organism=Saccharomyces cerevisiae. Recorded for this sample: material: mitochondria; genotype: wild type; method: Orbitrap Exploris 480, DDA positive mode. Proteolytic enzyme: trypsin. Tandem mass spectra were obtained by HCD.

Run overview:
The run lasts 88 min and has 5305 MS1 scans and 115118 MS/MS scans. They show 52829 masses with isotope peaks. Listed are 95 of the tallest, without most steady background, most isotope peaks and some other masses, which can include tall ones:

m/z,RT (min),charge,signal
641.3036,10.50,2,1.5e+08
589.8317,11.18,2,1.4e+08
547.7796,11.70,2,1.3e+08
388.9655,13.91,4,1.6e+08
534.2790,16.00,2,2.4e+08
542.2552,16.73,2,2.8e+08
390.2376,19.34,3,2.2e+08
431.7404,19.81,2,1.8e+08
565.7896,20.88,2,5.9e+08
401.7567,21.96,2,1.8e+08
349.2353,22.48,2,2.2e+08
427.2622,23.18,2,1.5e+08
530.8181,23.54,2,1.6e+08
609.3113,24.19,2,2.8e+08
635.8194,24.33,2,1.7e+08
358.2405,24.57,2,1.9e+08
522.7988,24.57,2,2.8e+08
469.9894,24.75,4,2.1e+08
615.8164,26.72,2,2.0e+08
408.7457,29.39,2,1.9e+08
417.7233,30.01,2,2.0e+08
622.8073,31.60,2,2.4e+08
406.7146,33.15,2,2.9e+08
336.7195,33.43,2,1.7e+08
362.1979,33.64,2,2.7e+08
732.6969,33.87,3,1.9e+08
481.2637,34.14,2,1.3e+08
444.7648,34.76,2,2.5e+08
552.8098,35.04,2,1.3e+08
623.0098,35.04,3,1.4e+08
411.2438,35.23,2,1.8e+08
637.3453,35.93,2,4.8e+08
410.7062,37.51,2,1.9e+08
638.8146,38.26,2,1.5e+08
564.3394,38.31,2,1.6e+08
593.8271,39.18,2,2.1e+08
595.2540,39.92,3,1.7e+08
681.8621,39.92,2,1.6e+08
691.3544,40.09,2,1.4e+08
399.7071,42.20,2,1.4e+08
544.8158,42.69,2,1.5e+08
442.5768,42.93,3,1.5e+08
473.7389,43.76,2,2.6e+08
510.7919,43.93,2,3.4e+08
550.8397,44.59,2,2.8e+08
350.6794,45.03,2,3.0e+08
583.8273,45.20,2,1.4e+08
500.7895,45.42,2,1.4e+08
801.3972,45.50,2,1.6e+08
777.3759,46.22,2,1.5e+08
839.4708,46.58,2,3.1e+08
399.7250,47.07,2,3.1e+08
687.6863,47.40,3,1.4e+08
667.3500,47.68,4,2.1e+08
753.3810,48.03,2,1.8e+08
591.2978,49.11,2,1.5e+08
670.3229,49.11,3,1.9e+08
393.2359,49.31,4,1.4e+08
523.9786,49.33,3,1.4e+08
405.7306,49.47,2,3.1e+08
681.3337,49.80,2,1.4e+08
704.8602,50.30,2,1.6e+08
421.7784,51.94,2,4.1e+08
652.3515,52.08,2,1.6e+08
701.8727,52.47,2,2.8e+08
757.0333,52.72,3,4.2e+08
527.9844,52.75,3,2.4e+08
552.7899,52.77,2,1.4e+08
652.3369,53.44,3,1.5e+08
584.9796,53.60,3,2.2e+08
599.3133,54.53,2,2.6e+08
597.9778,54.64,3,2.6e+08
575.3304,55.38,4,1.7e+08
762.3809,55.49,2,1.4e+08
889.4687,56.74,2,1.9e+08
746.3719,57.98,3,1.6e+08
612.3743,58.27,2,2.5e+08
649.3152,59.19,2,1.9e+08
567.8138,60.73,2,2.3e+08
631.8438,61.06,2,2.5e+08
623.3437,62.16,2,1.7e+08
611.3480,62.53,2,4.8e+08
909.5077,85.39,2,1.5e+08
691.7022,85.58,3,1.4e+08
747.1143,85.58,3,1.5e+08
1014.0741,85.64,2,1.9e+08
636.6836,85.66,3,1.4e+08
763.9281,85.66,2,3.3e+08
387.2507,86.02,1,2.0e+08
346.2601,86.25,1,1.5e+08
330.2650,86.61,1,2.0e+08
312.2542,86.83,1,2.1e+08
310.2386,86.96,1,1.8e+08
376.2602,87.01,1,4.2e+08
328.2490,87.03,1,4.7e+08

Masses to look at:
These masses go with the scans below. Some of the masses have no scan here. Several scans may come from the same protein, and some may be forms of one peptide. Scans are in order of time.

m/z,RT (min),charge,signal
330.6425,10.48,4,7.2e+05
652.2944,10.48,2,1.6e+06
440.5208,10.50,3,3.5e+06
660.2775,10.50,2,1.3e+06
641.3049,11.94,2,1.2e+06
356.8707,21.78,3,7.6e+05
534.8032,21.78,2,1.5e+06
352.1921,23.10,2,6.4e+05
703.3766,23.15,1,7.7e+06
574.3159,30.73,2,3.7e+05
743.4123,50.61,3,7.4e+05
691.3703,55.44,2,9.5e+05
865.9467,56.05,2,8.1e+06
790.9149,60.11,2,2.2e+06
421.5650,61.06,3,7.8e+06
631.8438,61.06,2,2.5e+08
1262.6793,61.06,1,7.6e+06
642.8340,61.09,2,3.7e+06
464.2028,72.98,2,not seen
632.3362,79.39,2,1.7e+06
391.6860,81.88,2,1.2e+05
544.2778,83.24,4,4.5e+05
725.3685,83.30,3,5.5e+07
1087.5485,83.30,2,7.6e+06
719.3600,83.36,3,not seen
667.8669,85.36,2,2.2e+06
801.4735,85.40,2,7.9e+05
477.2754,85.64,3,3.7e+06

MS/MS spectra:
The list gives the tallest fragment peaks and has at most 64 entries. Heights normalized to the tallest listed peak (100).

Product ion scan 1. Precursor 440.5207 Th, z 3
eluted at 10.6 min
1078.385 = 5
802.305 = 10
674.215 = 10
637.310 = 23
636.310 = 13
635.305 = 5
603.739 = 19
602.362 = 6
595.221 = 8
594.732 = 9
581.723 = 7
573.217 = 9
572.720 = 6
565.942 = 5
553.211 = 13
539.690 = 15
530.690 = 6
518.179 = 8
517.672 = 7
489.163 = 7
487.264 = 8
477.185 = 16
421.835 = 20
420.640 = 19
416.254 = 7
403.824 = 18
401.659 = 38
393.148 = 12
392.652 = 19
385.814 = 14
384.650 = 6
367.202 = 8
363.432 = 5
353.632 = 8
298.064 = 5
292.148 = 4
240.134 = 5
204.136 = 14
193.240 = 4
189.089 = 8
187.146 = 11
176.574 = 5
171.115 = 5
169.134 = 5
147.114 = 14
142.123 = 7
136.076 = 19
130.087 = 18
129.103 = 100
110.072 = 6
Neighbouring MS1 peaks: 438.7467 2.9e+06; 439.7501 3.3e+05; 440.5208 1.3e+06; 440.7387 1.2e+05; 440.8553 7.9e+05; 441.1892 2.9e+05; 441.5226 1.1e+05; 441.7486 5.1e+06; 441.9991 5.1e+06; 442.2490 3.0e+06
Matches:
#1 ITSTDPNADYGK and a calcium ion in place of two protons (+37.947 Da), position not fixed by the fragments: 90%
What each peak is:
  129.103 y1-H2O
  401.659 y7^2
  392.652 y7-H2O^2
  603.739 y11^2
  136.076 imm(Y)
  130.087 y1-NH3
  204.136 y2
  147.114 y1
  553.211 y10^2
  393.148 y7-NH3^2
  187.146 a2
  802.305 y7
  594.732 y11-H2O^2
  595.221 y11-NH3^2
  367.202 y3

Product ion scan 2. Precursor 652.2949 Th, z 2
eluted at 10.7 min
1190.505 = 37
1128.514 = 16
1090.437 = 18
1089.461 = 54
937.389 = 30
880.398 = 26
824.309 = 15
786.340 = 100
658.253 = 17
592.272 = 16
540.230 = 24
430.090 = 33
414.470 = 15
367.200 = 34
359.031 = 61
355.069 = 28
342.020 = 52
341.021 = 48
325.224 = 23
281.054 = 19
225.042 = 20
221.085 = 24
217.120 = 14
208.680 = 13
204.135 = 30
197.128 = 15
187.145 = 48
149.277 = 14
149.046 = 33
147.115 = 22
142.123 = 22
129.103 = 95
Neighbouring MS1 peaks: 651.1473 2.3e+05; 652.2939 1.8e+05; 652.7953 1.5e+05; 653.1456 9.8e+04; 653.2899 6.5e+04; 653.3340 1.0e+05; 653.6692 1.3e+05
Compared with scan 1, this peptide measures about 15.97 Da lighter. The peaks in common include that scan's y1, y2 and y3. Shifted by that mass: that scan's y7 to 786.340.
Matches:
#1 ITSTDPNADYGK plus a sodium ion in place of a proton (+21.982 Da), site not determined: 90%
What each peak is:
  786.340 y7
  129.103 y1-H2O
  1089.461 y10
  187.145 a2
  1190.505 y11
  367.200 y3
  937.389 b9
  204.135 y2
  147.115 y1
  197.128 b2-H2O

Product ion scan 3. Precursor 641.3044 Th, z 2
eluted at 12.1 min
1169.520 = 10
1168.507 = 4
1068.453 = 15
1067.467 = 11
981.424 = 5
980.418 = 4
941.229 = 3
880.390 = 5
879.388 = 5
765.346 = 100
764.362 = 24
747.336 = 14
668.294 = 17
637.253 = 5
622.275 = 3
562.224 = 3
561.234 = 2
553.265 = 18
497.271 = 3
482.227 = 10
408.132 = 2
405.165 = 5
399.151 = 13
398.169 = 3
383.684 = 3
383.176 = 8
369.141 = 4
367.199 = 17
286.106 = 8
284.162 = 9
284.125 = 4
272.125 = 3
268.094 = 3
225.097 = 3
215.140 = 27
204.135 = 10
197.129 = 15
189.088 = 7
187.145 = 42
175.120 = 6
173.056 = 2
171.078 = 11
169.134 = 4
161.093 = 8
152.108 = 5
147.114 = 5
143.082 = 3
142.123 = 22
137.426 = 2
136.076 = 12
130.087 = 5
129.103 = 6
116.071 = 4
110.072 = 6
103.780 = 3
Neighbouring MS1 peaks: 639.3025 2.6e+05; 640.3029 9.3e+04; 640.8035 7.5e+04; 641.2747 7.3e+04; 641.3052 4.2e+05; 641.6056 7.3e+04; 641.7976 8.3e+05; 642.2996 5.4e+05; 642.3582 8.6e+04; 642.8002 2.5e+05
Against scan 2, the neutral mass is about 21.98 Da lighter. Shared peaks include scan 2's y1, y2 and y3. Moved by the same mass: scan 2's y7 to 764.362, y10 to 1067.467, y11 to 1168.507.
Matches:
#1 ITSTDPNADYGK: 99%
What each peak is:
  187.145 a2
  215.140 b2
  764.362 y7
  553.265 y5
  367.199 y3
  197.129 b2-H2O
  747.336 y7-NH3
  136.076 imm(Y)
  1067.467 y10
  171.078 int TS-H2O
  482.227 y4
  204.135 y2
  284.162 b3-H2O
  161.093 int TS-CO
  189.088 int TS
  129.103 y1-H2O
  880.390 y8+i
  147.114 y1
  879.388 y8
  130.087 y1-NH3
  405.165 int TSTD
  1168.507 y11
  398.169 int DPNA
  561.234 int PNADY

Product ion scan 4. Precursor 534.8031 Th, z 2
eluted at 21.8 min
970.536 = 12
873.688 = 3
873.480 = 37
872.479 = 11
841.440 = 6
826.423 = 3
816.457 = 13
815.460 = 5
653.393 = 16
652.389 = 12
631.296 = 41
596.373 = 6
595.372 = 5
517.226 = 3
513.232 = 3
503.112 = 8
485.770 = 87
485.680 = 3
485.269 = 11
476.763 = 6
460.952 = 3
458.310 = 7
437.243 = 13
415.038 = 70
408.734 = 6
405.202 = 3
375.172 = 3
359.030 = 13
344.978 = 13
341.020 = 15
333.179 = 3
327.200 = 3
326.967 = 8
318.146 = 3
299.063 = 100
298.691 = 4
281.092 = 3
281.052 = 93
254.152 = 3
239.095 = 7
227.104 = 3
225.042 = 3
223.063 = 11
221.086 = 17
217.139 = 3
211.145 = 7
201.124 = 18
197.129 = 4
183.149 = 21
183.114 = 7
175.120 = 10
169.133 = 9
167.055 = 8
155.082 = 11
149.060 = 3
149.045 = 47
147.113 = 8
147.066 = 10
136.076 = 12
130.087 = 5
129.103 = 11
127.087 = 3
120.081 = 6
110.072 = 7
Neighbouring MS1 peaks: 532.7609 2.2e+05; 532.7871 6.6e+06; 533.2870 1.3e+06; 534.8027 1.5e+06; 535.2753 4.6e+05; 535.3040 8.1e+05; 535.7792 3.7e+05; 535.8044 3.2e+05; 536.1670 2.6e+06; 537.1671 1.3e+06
Matches:
#1 VPGYGHAVLR: 90%
What each peak is:
  652.389 y6
  136.076 imm(Y)
  485.269 y9^2
  872.479 y8
  175.120 y1
  169.133 a2
  458.310 y4
  110.072 imm(H)
  476.763 y9-NH3^2
  595.372 y5
  815.460 y7
  197.129 b2
  254.152 b3

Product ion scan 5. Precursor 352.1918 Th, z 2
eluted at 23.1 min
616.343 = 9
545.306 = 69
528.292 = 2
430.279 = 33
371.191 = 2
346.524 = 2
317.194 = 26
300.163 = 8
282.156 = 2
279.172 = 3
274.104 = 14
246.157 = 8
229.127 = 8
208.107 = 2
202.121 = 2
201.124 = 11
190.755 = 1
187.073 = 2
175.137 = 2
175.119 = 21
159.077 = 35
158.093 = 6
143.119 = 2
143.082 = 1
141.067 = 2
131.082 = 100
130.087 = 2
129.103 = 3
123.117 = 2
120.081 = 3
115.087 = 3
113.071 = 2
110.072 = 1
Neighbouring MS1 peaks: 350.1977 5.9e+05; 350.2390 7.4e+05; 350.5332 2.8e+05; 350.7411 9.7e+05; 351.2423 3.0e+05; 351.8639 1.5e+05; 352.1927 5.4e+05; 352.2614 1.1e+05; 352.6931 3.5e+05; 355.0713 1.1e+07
Matches:
#1 SADLAAR: 99%
What each peak is:
  131.082 a2
  545.306 y5
  159.077 b2
  430.279 y4
  317.194 y3
  175.119 y1
  274.104 b3
  616.343 y6
  229.127 y2-NH3
  246.157 y2
  158.093 y1-NH3
  115.087 int AA-CO
  141.067 b2-H2O
  187.073 int AD
  371.191 int ADLA
  143.082 int AA

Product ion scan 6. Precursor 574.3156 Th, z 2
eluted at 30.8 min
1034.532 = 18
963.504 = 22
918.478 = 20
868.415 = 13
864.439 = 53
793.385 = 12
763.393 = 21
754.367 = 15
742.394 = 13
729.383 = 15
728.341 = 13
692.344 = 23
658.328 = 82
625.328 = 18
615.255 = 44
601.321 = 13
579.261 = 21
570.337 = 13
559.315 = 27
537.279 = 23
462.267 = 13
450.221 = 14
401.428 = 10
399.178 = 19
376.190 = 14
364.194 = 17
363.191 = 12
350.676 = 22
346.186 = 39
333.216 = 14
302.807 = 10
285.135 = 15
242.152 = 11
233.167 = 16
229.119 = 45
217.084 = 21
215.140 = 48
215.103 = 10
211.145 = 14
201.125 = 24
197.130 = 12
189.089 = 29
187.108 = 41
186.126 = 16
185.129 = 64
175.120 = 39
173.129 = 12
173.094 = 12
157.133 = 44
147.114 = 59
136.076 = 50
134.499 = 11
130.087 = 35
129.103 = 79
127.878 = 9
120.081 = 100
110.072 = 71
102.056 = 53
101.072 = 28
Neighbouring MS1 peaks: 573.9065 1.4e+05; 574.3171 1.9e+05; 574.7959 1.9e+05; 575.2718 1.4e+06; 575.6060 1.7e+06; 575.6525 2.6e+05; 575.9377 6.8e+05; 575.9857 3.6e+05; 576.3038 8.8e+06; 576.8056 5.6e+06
Matches:
#1 IAVTALESESK: 99%
What each peak is:
  129.103 y1-H2O
  185.129 b2
  147.114 y1
  864.439 y8
  102.056 imm(E)
  157.133 a2
  130.087 y1-NH3
  692.344 y6
  963.504 y9
  763.393 y7
  579.261 y5
  1034.532 y10
  450.221 y4
  363.191 y3

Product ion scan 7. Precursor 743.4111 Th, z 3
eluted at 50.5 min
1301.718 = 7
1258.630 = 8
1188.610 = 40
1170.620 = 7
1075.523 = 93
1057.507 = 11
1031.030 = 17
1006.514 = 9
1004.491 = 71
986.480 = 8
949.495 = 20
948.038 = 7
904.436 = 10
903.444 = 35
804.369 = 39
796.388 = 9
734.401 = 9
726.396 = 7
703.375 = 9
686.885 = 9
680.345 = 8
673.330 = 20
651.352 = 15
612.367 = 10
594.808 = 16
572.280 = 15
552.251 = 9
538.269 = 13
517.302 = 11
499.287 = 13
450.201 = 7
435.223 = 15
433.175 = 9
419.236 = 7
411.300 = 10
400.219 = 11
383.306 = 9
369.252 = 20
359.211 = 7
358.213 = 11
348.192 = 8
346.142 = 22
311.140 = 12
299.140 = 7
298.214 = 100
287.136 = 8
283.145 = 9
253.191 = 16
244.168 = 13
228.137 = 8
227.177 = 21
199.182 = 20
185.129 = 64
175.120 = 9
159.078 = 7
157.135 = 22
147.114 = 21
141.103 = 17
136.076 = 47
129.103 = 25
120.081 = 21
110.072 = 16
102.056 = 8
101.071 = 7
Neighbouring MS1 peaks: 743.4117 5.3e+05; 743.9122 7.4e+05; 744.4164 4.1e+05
Matches:
#1 SQTQLGKLALLATVMTHSSNK: 99%
What each peak is:
  298.214 int LAL
  1075.523 y10
  1004.491 y9
  1188.610 y11
  804.369 y7
  903.444 y8
  129.103 y1-H2O
  147.114 y1
  369.252 int ALLA
  673.330 y6
  594.808 y11^2
  110.072 imm(H)
  572.280 y5
  435.223 y4
  651.352 y12^2
  538.269 y10^2
  1057.507 y10-H2O
  400.219 int TQLG
  411.300 int LALL
  734.401 y14-H2O^2
  348.192 y3
  986.480 y9-H2O
  726.396 b7-NH3
  1170.620 y11-H2O
  1301.718 y12
  101.071 imm(Q)
  948.038 y18-NH3^2
  299.140 b3-H2O

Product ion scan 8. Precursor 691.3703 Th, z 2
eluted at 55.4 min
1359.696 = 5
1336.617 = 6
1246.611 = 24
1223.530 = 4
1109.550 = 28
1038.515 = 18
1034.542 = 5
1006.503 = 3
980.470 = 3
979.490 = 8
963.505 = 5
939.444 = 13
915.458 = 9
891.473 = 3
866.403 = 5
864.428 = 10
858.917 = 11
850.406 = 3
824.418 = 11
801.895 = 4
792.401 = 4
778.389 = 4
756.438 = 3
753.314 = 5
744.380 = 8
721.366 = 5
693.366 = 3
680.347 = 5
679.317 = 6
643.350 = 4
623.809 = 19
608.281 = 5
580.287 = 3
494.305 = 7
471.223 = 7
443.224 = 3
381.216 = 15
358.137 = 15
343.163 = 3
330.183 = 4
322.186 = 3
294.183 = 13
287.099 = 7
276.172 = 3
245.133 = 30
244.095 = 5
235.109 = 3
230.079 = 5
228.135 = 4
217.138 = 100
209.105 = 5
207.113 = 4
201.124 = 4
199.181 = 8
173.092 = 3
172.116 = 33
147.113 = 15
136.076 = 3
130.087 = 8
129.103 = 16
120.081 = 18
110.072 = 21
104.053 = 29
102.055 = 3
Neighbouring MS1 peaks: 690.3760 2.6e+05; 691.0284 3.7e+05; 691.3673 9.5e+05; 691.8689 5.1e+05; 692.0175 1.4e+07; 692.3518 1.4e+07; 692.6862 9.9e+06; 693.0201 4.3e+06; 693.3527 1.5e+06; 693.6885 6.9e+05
Against scan 6, this peptide measures about 234.11 Da heavier. Recurring here: scan 6's y1, y8, y9 and y10.
Matches:
#1 FSIAVTALESESK: 80%
What each peak is:
  120.081 imm(F)
  129.103 y1-H2O
  147.113 y1
  864.428 y8
  130.087 y1-NH3
  1034.542 y10
  963.505 y9
  207.113 a2
  330.183 b3-H2O
  102.055 imm(E)
  235.109 b2

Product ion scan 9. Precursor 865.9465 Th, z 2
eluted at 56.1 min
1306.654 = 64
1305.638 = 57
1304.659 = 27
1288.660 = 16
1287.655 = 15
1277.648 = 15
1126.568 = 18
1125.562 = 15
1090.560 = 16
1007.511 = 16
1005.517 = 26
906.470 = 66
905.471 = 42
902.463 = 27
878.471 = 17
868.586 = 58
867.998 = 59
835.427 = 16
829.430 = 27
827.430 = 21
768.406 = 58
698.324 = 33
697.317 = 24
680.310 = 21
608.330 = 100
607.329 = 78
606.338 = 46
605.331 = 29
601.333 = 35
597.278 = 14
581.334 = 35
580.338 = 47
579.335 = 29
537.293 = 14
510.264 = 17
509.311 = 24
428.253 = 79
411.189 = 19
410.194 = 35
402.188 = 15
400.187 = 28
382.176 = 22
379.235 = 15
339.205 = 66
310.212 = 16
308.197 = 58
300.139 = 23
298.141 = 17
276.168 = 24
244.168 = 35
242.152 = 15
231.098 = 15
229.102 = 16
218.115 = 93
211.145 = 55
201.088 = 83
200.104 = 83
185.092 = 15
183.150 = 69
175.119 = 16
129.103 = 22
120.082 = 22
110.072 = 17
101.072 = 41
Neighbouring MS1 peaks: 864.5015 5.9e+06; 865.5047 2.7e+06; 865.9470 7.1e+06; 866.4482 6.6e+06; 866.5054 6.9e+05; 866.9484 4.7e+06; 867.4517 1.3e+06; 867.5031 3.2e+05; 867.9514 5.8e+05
Matches: unidentified

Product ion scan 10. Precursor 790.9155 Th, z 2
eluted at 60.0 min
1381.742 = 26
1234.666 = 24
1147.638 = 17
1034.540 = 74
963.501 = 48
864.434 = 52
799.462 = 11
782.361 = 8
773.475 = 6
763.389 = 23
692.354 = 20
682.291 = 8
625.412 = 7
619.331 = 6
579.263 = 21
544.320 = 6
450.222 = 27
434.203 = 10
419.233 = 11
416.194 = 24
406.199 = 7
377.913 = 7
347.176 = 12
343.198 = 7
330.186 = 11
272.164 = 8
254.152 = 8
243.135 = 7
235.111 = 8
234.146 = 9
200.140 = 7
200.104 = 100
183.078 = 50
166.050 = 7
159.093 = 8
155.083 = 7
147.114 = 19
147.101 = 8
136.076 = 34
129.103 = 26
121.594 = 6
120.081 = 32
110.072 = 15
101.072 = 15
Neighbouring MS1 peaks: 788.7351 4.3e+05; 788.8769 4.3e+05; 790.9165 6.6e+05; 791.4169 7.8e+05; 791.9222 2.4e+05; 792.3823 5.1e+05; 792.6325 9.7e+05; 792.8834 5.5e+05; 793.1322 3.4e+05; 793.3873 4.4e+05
Compared with scan 6, the neutral mass is about 433.20 Da heavier. Shared peaks include that scan's y1, y4, y5, y6, y7, y8, y9 and y10.
Matches:
#1 AQFSIAVTALESESK: 99%
What each peak is:
  200.104 b2
  1034.540 y10
  864.434 y8
  183.078 b2-NH3
  963.501 y9
  120.081 imm(F)
  450.222 y4
  129.103 y1-H2O
  1381.742 y13
  1234.666 y12
  416.194 b4-H2O
  763.389 y7
  579.263 y5
  692.354 y6
  147.114 y1
  1147.638 y11
  101.072 imm(Q)
  347.176 b3
  419.233 int FSIA
  434.203 b4
  234.146 y2
  254.152 int SIA-H2O
  272.164 int SIA
  235.111 int FS
  343.198 int AVTA
  243.135 int LE

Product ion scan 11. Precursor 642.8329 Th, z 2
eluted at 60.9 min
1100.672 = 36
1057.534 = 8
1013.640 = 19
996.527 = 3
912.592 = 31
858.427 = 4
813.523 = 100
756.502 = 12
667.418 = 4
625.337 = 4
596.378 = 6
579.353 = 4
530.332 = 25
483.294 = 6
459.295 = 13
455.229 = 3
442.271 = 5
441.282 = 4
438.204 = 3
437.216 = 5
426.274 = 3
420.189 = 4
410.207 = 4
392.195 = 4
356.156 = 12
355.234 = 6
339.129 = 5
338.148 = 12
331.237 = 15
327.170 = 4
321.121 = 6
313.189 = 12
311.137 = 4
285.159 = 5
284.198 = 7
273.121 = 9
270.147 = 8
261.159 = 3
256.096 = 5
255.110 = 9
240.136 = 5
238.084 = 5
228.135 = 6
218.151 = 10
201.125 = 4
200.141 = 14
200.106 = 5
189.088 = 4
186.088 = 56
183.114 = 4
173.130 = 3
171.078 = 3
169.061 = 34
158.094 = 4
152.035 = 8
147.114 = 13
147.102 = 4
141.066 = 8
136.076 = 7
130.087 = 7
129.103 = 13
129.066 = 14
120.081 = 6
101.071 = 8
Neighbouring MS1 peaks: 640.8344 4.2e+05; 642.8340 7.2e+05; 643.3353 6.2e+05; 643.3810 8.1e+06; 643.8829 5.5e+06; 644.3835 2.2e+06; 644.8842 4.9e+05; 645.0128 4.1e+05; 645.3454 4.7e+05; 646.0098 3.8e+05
Matches:
#1 NLAQLLGYENK + a sodium ion in place of a proton (+21.982 Da) (site open): 35%
What each peak is:
  200.141 a2
  129.103 y1-H2O
  147.114 y1
  1057.534 y9
  101.071 imm(Q)
  136.076 imm(Y)
  130.087 y1-NH3
  228.135 b2
  410.207 b4-NH3
  858.427 y7
  261.159 y2

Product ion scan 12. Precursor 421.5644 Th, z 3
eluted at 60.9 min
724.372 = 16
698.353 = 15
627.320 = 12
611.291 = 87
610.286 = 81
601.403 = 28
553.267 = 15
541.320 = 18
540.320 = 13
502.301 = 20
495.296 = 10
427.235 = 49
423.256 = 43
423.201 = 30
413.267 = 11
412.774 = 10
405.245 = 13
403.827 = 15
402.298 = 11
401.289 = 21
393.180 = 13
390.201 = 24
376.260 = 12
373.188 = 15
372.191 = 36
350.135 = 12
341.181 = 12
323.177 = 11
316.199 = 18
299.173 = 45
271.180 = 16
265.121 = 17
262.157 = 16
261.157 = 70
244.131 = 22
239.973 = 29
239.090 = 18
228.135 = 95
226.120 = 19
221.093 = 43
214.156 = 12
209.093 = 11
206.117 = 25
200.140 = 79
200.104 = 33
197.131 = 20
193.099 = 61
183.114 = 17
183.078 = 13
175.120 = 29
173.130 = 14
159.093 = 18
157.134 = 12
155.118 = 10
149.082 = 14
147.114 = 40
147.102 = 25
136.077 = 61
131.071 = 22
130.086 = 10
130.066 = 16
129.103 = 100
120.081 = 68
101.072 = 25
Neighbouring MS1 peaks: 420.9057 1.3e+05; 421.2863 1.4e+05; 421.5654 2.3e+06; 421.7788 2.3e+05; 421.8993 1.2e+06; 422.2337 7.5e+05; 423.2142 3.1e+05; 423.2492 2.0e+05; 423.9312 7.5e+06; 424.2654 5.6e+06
Matches:
#1 NLAQLLGYENK: 99%
What each peak is:
  129.103 y1-H2O
  228.135 b2
  610.286 y5
  200.140 a2
  261.157 y2
  136.077 imm(Y)
  427.235 b4
  299.173 b3
  147.114 y1
  372.191 y3-H2O
  101.072 imm(Q)
  390.201 y3
  244.131 y2-NH3
  271.180 a3
  553.267 y4
  540.320 b5
  350.135 int GYE
  130.086 y1-NH3

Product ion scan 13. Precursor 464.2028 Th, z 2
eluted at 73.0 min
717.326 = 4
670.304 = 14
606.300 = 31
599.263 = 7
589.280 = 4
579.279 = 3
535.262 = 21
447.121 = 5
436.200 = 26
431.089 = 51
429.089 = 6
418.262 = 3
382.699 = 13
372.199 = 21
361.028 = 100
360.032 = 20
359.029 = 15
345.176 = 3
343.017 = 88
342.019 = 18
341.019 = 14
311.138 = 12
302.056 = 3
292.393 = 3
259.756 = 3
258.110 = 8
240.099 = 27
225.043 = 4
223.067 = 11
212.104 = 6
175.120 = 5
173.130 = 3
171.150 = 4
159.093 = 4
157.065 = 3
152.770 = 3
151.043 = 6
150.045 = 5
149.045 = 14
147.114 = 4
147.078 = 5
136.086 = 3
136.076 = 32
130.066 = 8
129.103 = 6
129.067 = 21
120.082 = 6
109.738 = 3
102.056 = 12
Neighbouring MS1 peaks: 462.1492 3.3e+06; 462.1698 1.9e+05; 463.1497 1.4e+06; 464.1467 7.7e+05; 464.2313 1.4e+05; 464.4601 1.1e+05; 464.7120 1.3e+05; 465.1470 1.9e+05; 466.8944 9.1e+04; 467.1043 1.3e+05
Matches:
#1 EQAYGGM(+15.99)R: 99%
What each peak is:
  136.076 imm(Y)
  606.300 y6-CH4SO
  240.099 b2-H2O
  436.200 y4
  372.199 y4-CH4SO
  535.262 y5-CH4SO
  670.304 y6
  102.056 a1
  311.138 b3-H2O
  258.110 b2
  599.263 y5
  175.120 y1

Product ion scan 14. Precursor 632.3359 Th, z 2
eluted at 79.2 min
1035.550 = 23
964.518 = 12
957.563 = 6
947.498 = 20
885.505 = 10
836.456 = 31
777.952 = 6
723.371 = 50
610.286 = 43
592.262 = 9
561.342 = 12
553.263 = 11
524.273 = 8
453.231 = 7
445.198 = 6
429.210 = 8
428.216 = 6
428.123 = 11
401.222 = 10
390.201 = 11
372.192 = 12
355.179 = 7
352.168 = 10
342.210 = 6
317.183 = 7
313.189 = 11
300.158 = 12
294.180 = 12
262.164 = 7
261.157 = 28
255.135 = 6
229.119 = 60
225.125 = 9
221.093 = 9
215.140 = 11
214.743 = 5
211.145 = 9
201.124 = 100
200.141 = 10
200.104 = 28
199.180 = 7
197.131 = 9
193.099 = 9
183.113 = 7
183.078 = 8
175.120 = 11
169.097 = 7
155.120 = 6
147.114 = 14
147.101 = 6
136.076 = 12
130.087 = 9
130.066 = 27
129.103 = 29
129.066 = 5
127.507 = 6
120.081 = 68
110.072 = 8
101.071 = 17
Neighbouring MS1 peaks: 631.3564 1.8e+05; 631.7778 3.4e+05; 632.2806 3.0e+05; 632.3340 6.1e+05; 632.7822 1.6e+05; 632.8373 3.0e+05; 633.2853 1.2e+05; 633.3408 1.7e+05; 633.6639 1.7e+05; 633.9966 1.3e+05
Relative to scan 12, this peptide measures about 0.99 Da heavier. The peaks in common include that scan's y1, y2, y3, y4 and y5. Moved by the same mass: that scan's b2 to 229.119, b3 to 300.158, b4 to 428.216.
Matches:
#1 N(+0.98)LAQLLGYENK: 98%
What each peak is:
  201.124 a2
  229.119 b2
  723.371 y6
  610.286 y5
  836.456 y7
  129.103 y1-H2O
  261.157 y2
  200.104 int AQ
  1035.550 y9
  947.498 y8-NH3
  101.071 imm(Q)
  147.114 y1
  964.518 y8
  300.158 b3
  372.192 y3-H2O
  136.076 imm(Y)
  553.263 y4
  313.189 int LAQ
  390.201 y3
  130.087 y1-NH3
  221.093 int GY
  193.099 int GY-CO
  524.273 b5-NH3
  428.216 b4

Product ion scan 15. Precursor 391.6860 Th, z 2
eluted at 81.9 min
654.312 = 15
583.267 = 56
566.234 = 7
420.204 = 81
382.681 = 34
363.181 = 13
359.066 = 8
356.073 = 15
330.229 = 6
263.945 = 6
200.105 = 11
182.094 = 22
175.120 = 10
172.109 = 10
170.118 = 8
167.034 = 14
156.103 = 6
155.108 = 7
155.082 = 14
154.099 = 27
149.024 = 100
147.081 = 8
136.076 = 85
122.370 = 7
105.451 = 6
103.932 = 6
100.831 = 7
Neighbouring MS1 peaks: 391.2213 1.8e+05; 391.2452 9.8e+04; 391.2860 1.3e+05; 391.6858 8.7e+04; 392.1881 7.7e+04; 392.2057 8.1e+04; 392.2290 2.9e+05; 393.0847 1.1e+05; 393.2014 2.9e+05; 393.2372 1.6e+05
Matches:
#1 QAYGGMR: 99%
What each peak is:
  136.076 imm(Y)
  420.204 y4
  583.267 y5
  382.681 precursor-H2O^2
  182.094 b2-H2O
  363.181 y3
  200.105 b2
  172.109 a2
  175.120 y1

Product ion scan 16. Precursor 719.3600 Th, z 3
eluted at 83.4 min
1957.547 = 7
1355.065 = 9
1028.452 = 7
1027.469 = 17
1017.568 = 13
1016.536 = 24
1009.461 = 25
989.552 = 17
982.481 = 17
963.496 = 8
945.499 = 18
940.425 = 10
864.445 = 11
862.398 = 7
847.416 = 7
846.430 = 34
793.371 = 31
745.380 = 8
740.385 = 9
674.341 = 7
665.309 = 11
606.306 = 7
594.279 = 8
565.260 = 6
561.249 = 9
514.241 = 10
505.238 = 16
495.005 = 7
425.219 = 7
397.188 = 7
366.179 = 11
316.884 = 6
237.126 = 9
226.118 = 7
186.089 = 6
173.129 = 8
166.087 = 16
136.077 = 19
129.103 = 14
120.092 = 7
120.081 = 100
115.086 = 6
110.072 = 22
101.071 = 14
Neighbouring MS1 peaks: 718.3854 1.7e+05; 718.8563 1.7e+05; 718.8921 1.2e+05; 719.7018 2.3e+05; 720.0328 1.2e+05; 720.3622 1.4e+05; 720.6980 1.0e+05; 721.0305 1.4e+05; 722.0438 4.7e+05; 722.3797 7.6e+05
Matches:
#1 DLHPMAQFSIAVTALESE(-18.01)SK: 35%
#2 DLHPMAQFSIAVTALE(-18.01)SESK: 35%
#3 DLHPMAQFSIAVTALESES(-18.01)K: 10%
#4 DLHPMAQFSIAVTALES(-18.01)ESK: 10%
Too few site-determining ions to place the modification firmly.
What each peak is, assuming the first:
  120.081 imm(F)
  846.430 y8
  793.371 b7
  1009.461 b9-H2O
  1016.536 y10
  110.072 imm(H)
  945.499 y9
  1027.469 b9
  505.238 b9-H2O^2
  129.103 y1-H2O
  101.071 imm(Q)
  665.309 b6
  366.179 b3
  514.241 b9^2
  940.425 b8
  561.249 y5
  594.279 b5
  745.380 y7
  674.341 y6
  847.416 y16^2
  606.306 b11^2
  397.188 b7^2

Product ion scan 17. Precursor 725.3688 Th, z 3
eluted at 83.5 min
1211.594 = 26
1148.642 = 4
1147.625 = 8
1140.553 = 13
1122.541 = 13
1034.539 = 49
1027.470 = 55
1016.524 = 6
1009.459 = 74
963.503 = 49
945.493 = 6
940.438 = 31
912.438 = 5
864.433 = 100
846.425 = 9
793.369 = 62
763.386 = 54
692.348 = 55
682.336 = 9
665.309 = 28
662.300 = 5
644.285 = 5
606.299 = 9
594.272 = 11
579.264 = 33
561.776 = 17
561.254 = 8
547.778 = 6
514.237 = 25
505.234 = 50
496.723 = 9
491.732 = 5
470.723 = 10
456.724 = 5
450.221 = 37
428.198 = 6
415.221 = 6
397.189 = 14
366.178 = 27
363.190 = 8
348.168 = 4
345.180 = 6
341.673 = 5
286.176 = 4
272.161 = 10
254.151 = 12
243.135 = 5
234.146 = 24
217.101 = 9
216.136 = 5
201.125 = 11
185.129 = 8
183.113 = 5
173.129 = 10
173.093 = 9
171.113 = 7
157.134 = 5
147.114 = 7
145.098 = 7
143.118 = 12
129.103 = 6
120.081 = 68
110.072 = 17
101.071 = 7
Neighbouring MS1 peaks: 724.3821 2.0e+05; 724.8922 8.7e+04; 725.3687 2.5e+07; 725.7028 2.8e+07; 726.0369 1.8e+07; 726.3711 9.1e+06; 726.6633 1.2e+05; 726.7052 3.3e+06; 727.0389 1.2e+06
Relative to scan 10, this peptide measures about 593.27 Da heavier. Shared peaks include that scan's y4, y5, y6, y7, y8, y9, y10 and y11. Shifted by that mass: scan 10's b2 to 793.369 (b7 here), b3 to 940.438 (b8 here), b4 to 1027.470 (b9 here).
Matches:
#1 DLHPMAQFSIAVTALESESK: 99%
What each peak is:
  864.433 y8
  1009.459 b9-H2O
  120.081 imm(F)
  793.369 b7
  692.348 y6
  1027.470 b9
  763.386 y7
  505.234 b9-H2O^2
  1034.539 y10
  963.503 y9
  450.221 y4
  579.264 y5
  940.438 b8
  665.309 b6
  366.178 b3
  1211.594 b11
  514.237 b9^2
  234.146 y2
  110.072 imm(H)
  561.776 b10-H2O^2
  397.189 b7^2
  1122.541 b10-H2O
  1140.553 b10
  143.118 int AV-CO
  254.151 int SIA-H2O
  201.125 a2
  594.272 b5
  470.723 b8^2
  272.161 int SIA
  217.101 y4-NH3^2
  606.299 b11^2
  846.425 y8-H2O
  173.093 y3-H2O^2
  363.190 y3
  185.129 int IA
  1147.625 y11
  561.254 y5-H2O
  101.071 imm(Q)
  147.114 y1
  171.113 int AV
  1016.524 y10-H2O
  345.180 y3-H2O
  428.198 int PMAQ
  945.493 y9-H2O
  415.221 int TALE
  129.103 y1-H2O
  662.300 int PMAQFS
  912.438 a8
  157.134 int IA-CO
  216.136 y2-H2O
  243.135 int LE
  348.168 b3-H2O
  286.176 int TAL

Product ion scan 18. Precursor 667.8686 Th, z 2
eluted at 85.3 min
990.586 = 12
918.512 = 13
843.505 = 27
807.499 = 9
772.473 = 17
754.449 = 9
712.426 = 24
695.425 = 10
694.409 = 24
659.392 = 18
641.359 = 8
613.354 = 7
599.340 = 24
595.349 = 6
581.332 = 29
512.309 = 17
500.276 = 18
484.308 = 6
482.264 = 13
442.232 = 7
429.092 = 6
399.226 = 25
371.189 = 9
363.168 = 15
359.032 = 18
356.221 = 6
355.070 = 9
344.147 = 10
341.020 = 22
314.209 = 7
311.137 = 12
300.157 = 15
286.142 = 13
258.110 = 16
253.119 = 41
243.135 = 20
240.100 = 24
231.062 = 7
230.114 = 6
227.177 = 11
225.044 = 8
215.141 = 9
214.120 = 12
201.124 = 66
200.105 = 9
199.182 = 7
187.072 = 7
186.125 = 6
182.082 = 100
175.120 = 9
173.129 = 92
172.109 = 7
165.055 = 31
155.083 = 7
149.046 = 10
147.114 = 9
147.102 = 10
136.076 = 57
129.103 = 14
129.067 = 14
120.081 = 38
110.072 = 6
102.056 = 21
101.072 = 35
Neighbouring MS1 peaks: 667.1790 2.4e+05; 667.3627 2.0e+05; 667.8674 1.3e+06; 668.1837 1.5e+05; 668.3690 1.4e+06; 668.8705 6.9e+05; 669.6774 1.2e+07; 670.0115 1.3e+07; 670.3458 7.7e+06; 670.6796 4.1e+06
Matches:
#1 TVIGEVLLEQAY: 99%
What each peak is:
  182.082 y1
  173.129 a2
  201.124 b2
  136.076 imm(Y)
  253.119 y2
  101.072 imm(Q)
  581.332 b6-H2O
  399.226 int VIGE
  240.100 int EQ-H2O
  694.409 b7-H2O
  599.340 b6
  712.426 b7
  102.056 imm(E)
  243.135 int LE
  500.276 b5
  258.110 int EQ
  363.168 y3-H2O
  300.157 int IGE
  482.264 b5-H2O
  286.142 int GEV
  227.177 int LL
  200.105 int QA
  807.499 b8-H2O
  215.141 int LE-CO
  172.109 int QA-CO
  199.182 int LL-CO
  314.209 b3
  442.232 int LEQA
  187.072 int GE
  230.114 int EQ-CO
  356.221 int LLE

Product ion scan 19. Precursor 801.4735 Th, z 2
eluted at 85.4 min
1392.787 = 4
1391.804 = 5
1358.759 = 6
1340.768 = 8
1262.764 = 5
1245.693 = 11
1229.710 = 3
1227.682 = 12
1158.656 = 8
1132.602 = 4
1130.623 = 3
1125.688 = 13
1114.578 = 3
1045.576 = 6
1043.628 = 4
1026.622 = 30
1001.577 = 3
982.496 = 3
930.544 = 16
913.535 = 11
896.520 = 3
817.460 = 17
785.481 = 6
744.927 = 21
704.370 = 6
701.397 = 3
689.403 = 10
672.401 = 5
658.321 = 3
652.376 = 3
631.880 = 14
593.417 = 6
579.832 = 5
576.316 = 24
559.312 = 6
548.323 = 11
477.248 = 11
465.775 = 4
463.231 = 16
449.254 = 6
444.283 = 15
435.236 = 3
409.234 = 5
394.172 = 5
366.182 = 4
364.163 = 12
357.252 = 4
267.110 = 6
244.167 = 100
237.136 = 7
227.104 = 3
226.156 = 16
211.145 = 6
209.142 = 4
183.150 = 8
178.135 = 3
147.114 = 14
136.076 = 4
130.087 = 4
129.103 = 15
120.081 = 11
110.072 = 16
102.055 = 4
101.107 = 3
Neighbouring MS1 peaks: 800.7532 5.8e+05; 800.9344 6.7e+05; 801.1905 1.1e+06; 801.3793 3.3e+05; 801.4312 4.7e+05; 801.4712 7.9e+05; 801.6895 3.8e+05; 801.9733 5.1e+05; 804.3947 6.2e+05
Matches:
#1 IPEHVIQLLDSLPK: 99%
What each peak is:
  244.167 y2
  1026.622 y9
  576.316 b5
  744.927 y13^2
  817.460 b7
  226.156 y2-H2O
  110.072 imm(H)
  930.544 b8
  463.231 int PEHV
  444.283 y4
  129.103 y1-H2O
  147.114 y1
  631.880 y11^2
  1125.688 y10
  364.163 int PEH
  1227.682 b11-H2O
  1245.693 b11
  913.535 y8
  477.248 b4
  548.323 a5
  689.403 b6
  1158.656 b10
  183.150 a2
  1340.768 b12-H2O
  237.136 int HV
  267.110 int EH
  211.145 b2
  785.481 y7
  559.312 y5
  449.254 a4
  704.370 int PEHVIQ
  1391.804 y12
  672.401 y6
  579.832 b10^2
  409.234 b7^2
  1043.628 b9
  357.252 y3
  366.182 int EHV
  209.142 int HV-CO
  130.087 y1-NH3
  102.055 imm(E)
  465.775 b8^2
  896.520 y8-NH3
  101.107 imm(K)
  227.104 int PE

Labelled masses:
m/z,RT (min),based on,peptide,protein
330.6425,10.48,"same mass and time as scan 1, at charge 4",ITSTDPNADYGK with a calcium ion in place of two protons (+37.947 Da); the site is not settled,CIT1
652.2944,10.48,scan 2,"ITSTDPNADYGK and a sodium ion in place of a proton (+21.982 Da), position not fixed by the fragments",CIT1
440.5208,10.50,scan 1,ITSTDPNADYGK + a calcium ion in place of two protons (+37.947 Da) (site open),CIT1
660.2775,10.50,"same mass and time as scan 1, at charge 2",ITSTDPNADYGK + a calcium ion in place of two protons (+37.947 Da) (site open),CIT1
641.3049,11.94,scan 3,ITSTDPNADYGK,CIT1
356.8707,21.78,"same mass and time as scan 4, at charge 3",VPGYGHAVLR,CIT1
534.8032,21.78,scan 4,VPGYGHAVLR,CIT1
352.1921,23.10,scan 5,SADLAAR,CIT1
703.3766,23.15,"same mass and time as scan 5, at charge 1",SADLAAR,CIT1
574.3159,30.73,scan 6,IAVTALESESK,CIT1 (or a close relative)
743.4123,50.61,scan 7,SQTQLGKLALLATVMTHSSNK,RNQ1
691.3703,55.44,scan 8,FSIAVTALESESK (uncertain),"CIT1 (or a close relative), if the peptide is right"
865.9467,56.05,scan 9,unassigned,-
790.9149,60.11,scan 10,AQFSIAVTALESESK,CIT1 (or a close relative)
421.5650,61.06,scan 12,NLAQLLGYENK,CIT1
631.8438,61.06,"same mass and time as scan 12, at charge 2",NLAQLLGYENK,CIT1
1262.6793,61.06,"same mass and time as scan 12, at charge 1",NLAQLLGYENK,CIT1
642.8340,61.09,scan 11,NLAQLLGYENK with a sodium ion in place of a proton (+21.982 Da); the site is not settled (only a guess),"CIT1, if the peptide is right"
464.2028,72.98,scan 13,EQAYGGM(+15.99)R,CIT1
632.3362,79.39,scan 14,N(+0.98)LAQLLGYENK,CIT1
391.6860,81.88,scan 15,QAYGGMR,CIT1
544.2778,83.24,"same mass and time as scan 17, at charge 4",DLHPMAQFSIAVTALESESK,CIT1 (or a close relative)
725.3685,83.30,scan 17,DLHPMAQFSIAVTALESESK,CIT1 (or a close relative)
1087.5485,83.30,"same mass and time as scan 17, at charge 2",DLHPMAQFSIAVTALESESK,CIT1 (or a close relative)
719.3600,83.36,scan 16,DLHPMAQFSIAVTALESE(-18.01)SK (site uncertain),CIT1 (or a close relative)
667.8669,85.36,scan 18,TVIGEVLLEQAY,CIT1
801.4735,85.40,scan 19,IPEHVIQLLDSLPK,CIT1
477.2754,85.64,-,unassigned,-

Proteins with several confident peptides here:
- Scans 1, 2, 3, 4, 5, 6, 10, 12, 13, 14, 15, 16, 17, 18 and 19: 11 peptides of Citrate synthase, mitochondrial (CIT1, P00890). These scans cover residues 70-85, 150-156, 159-192, 238-260 and 353-362 of its 479 residues. 3 of the peptides could also come from a close relative. Scans 8 and 11 may belong here too.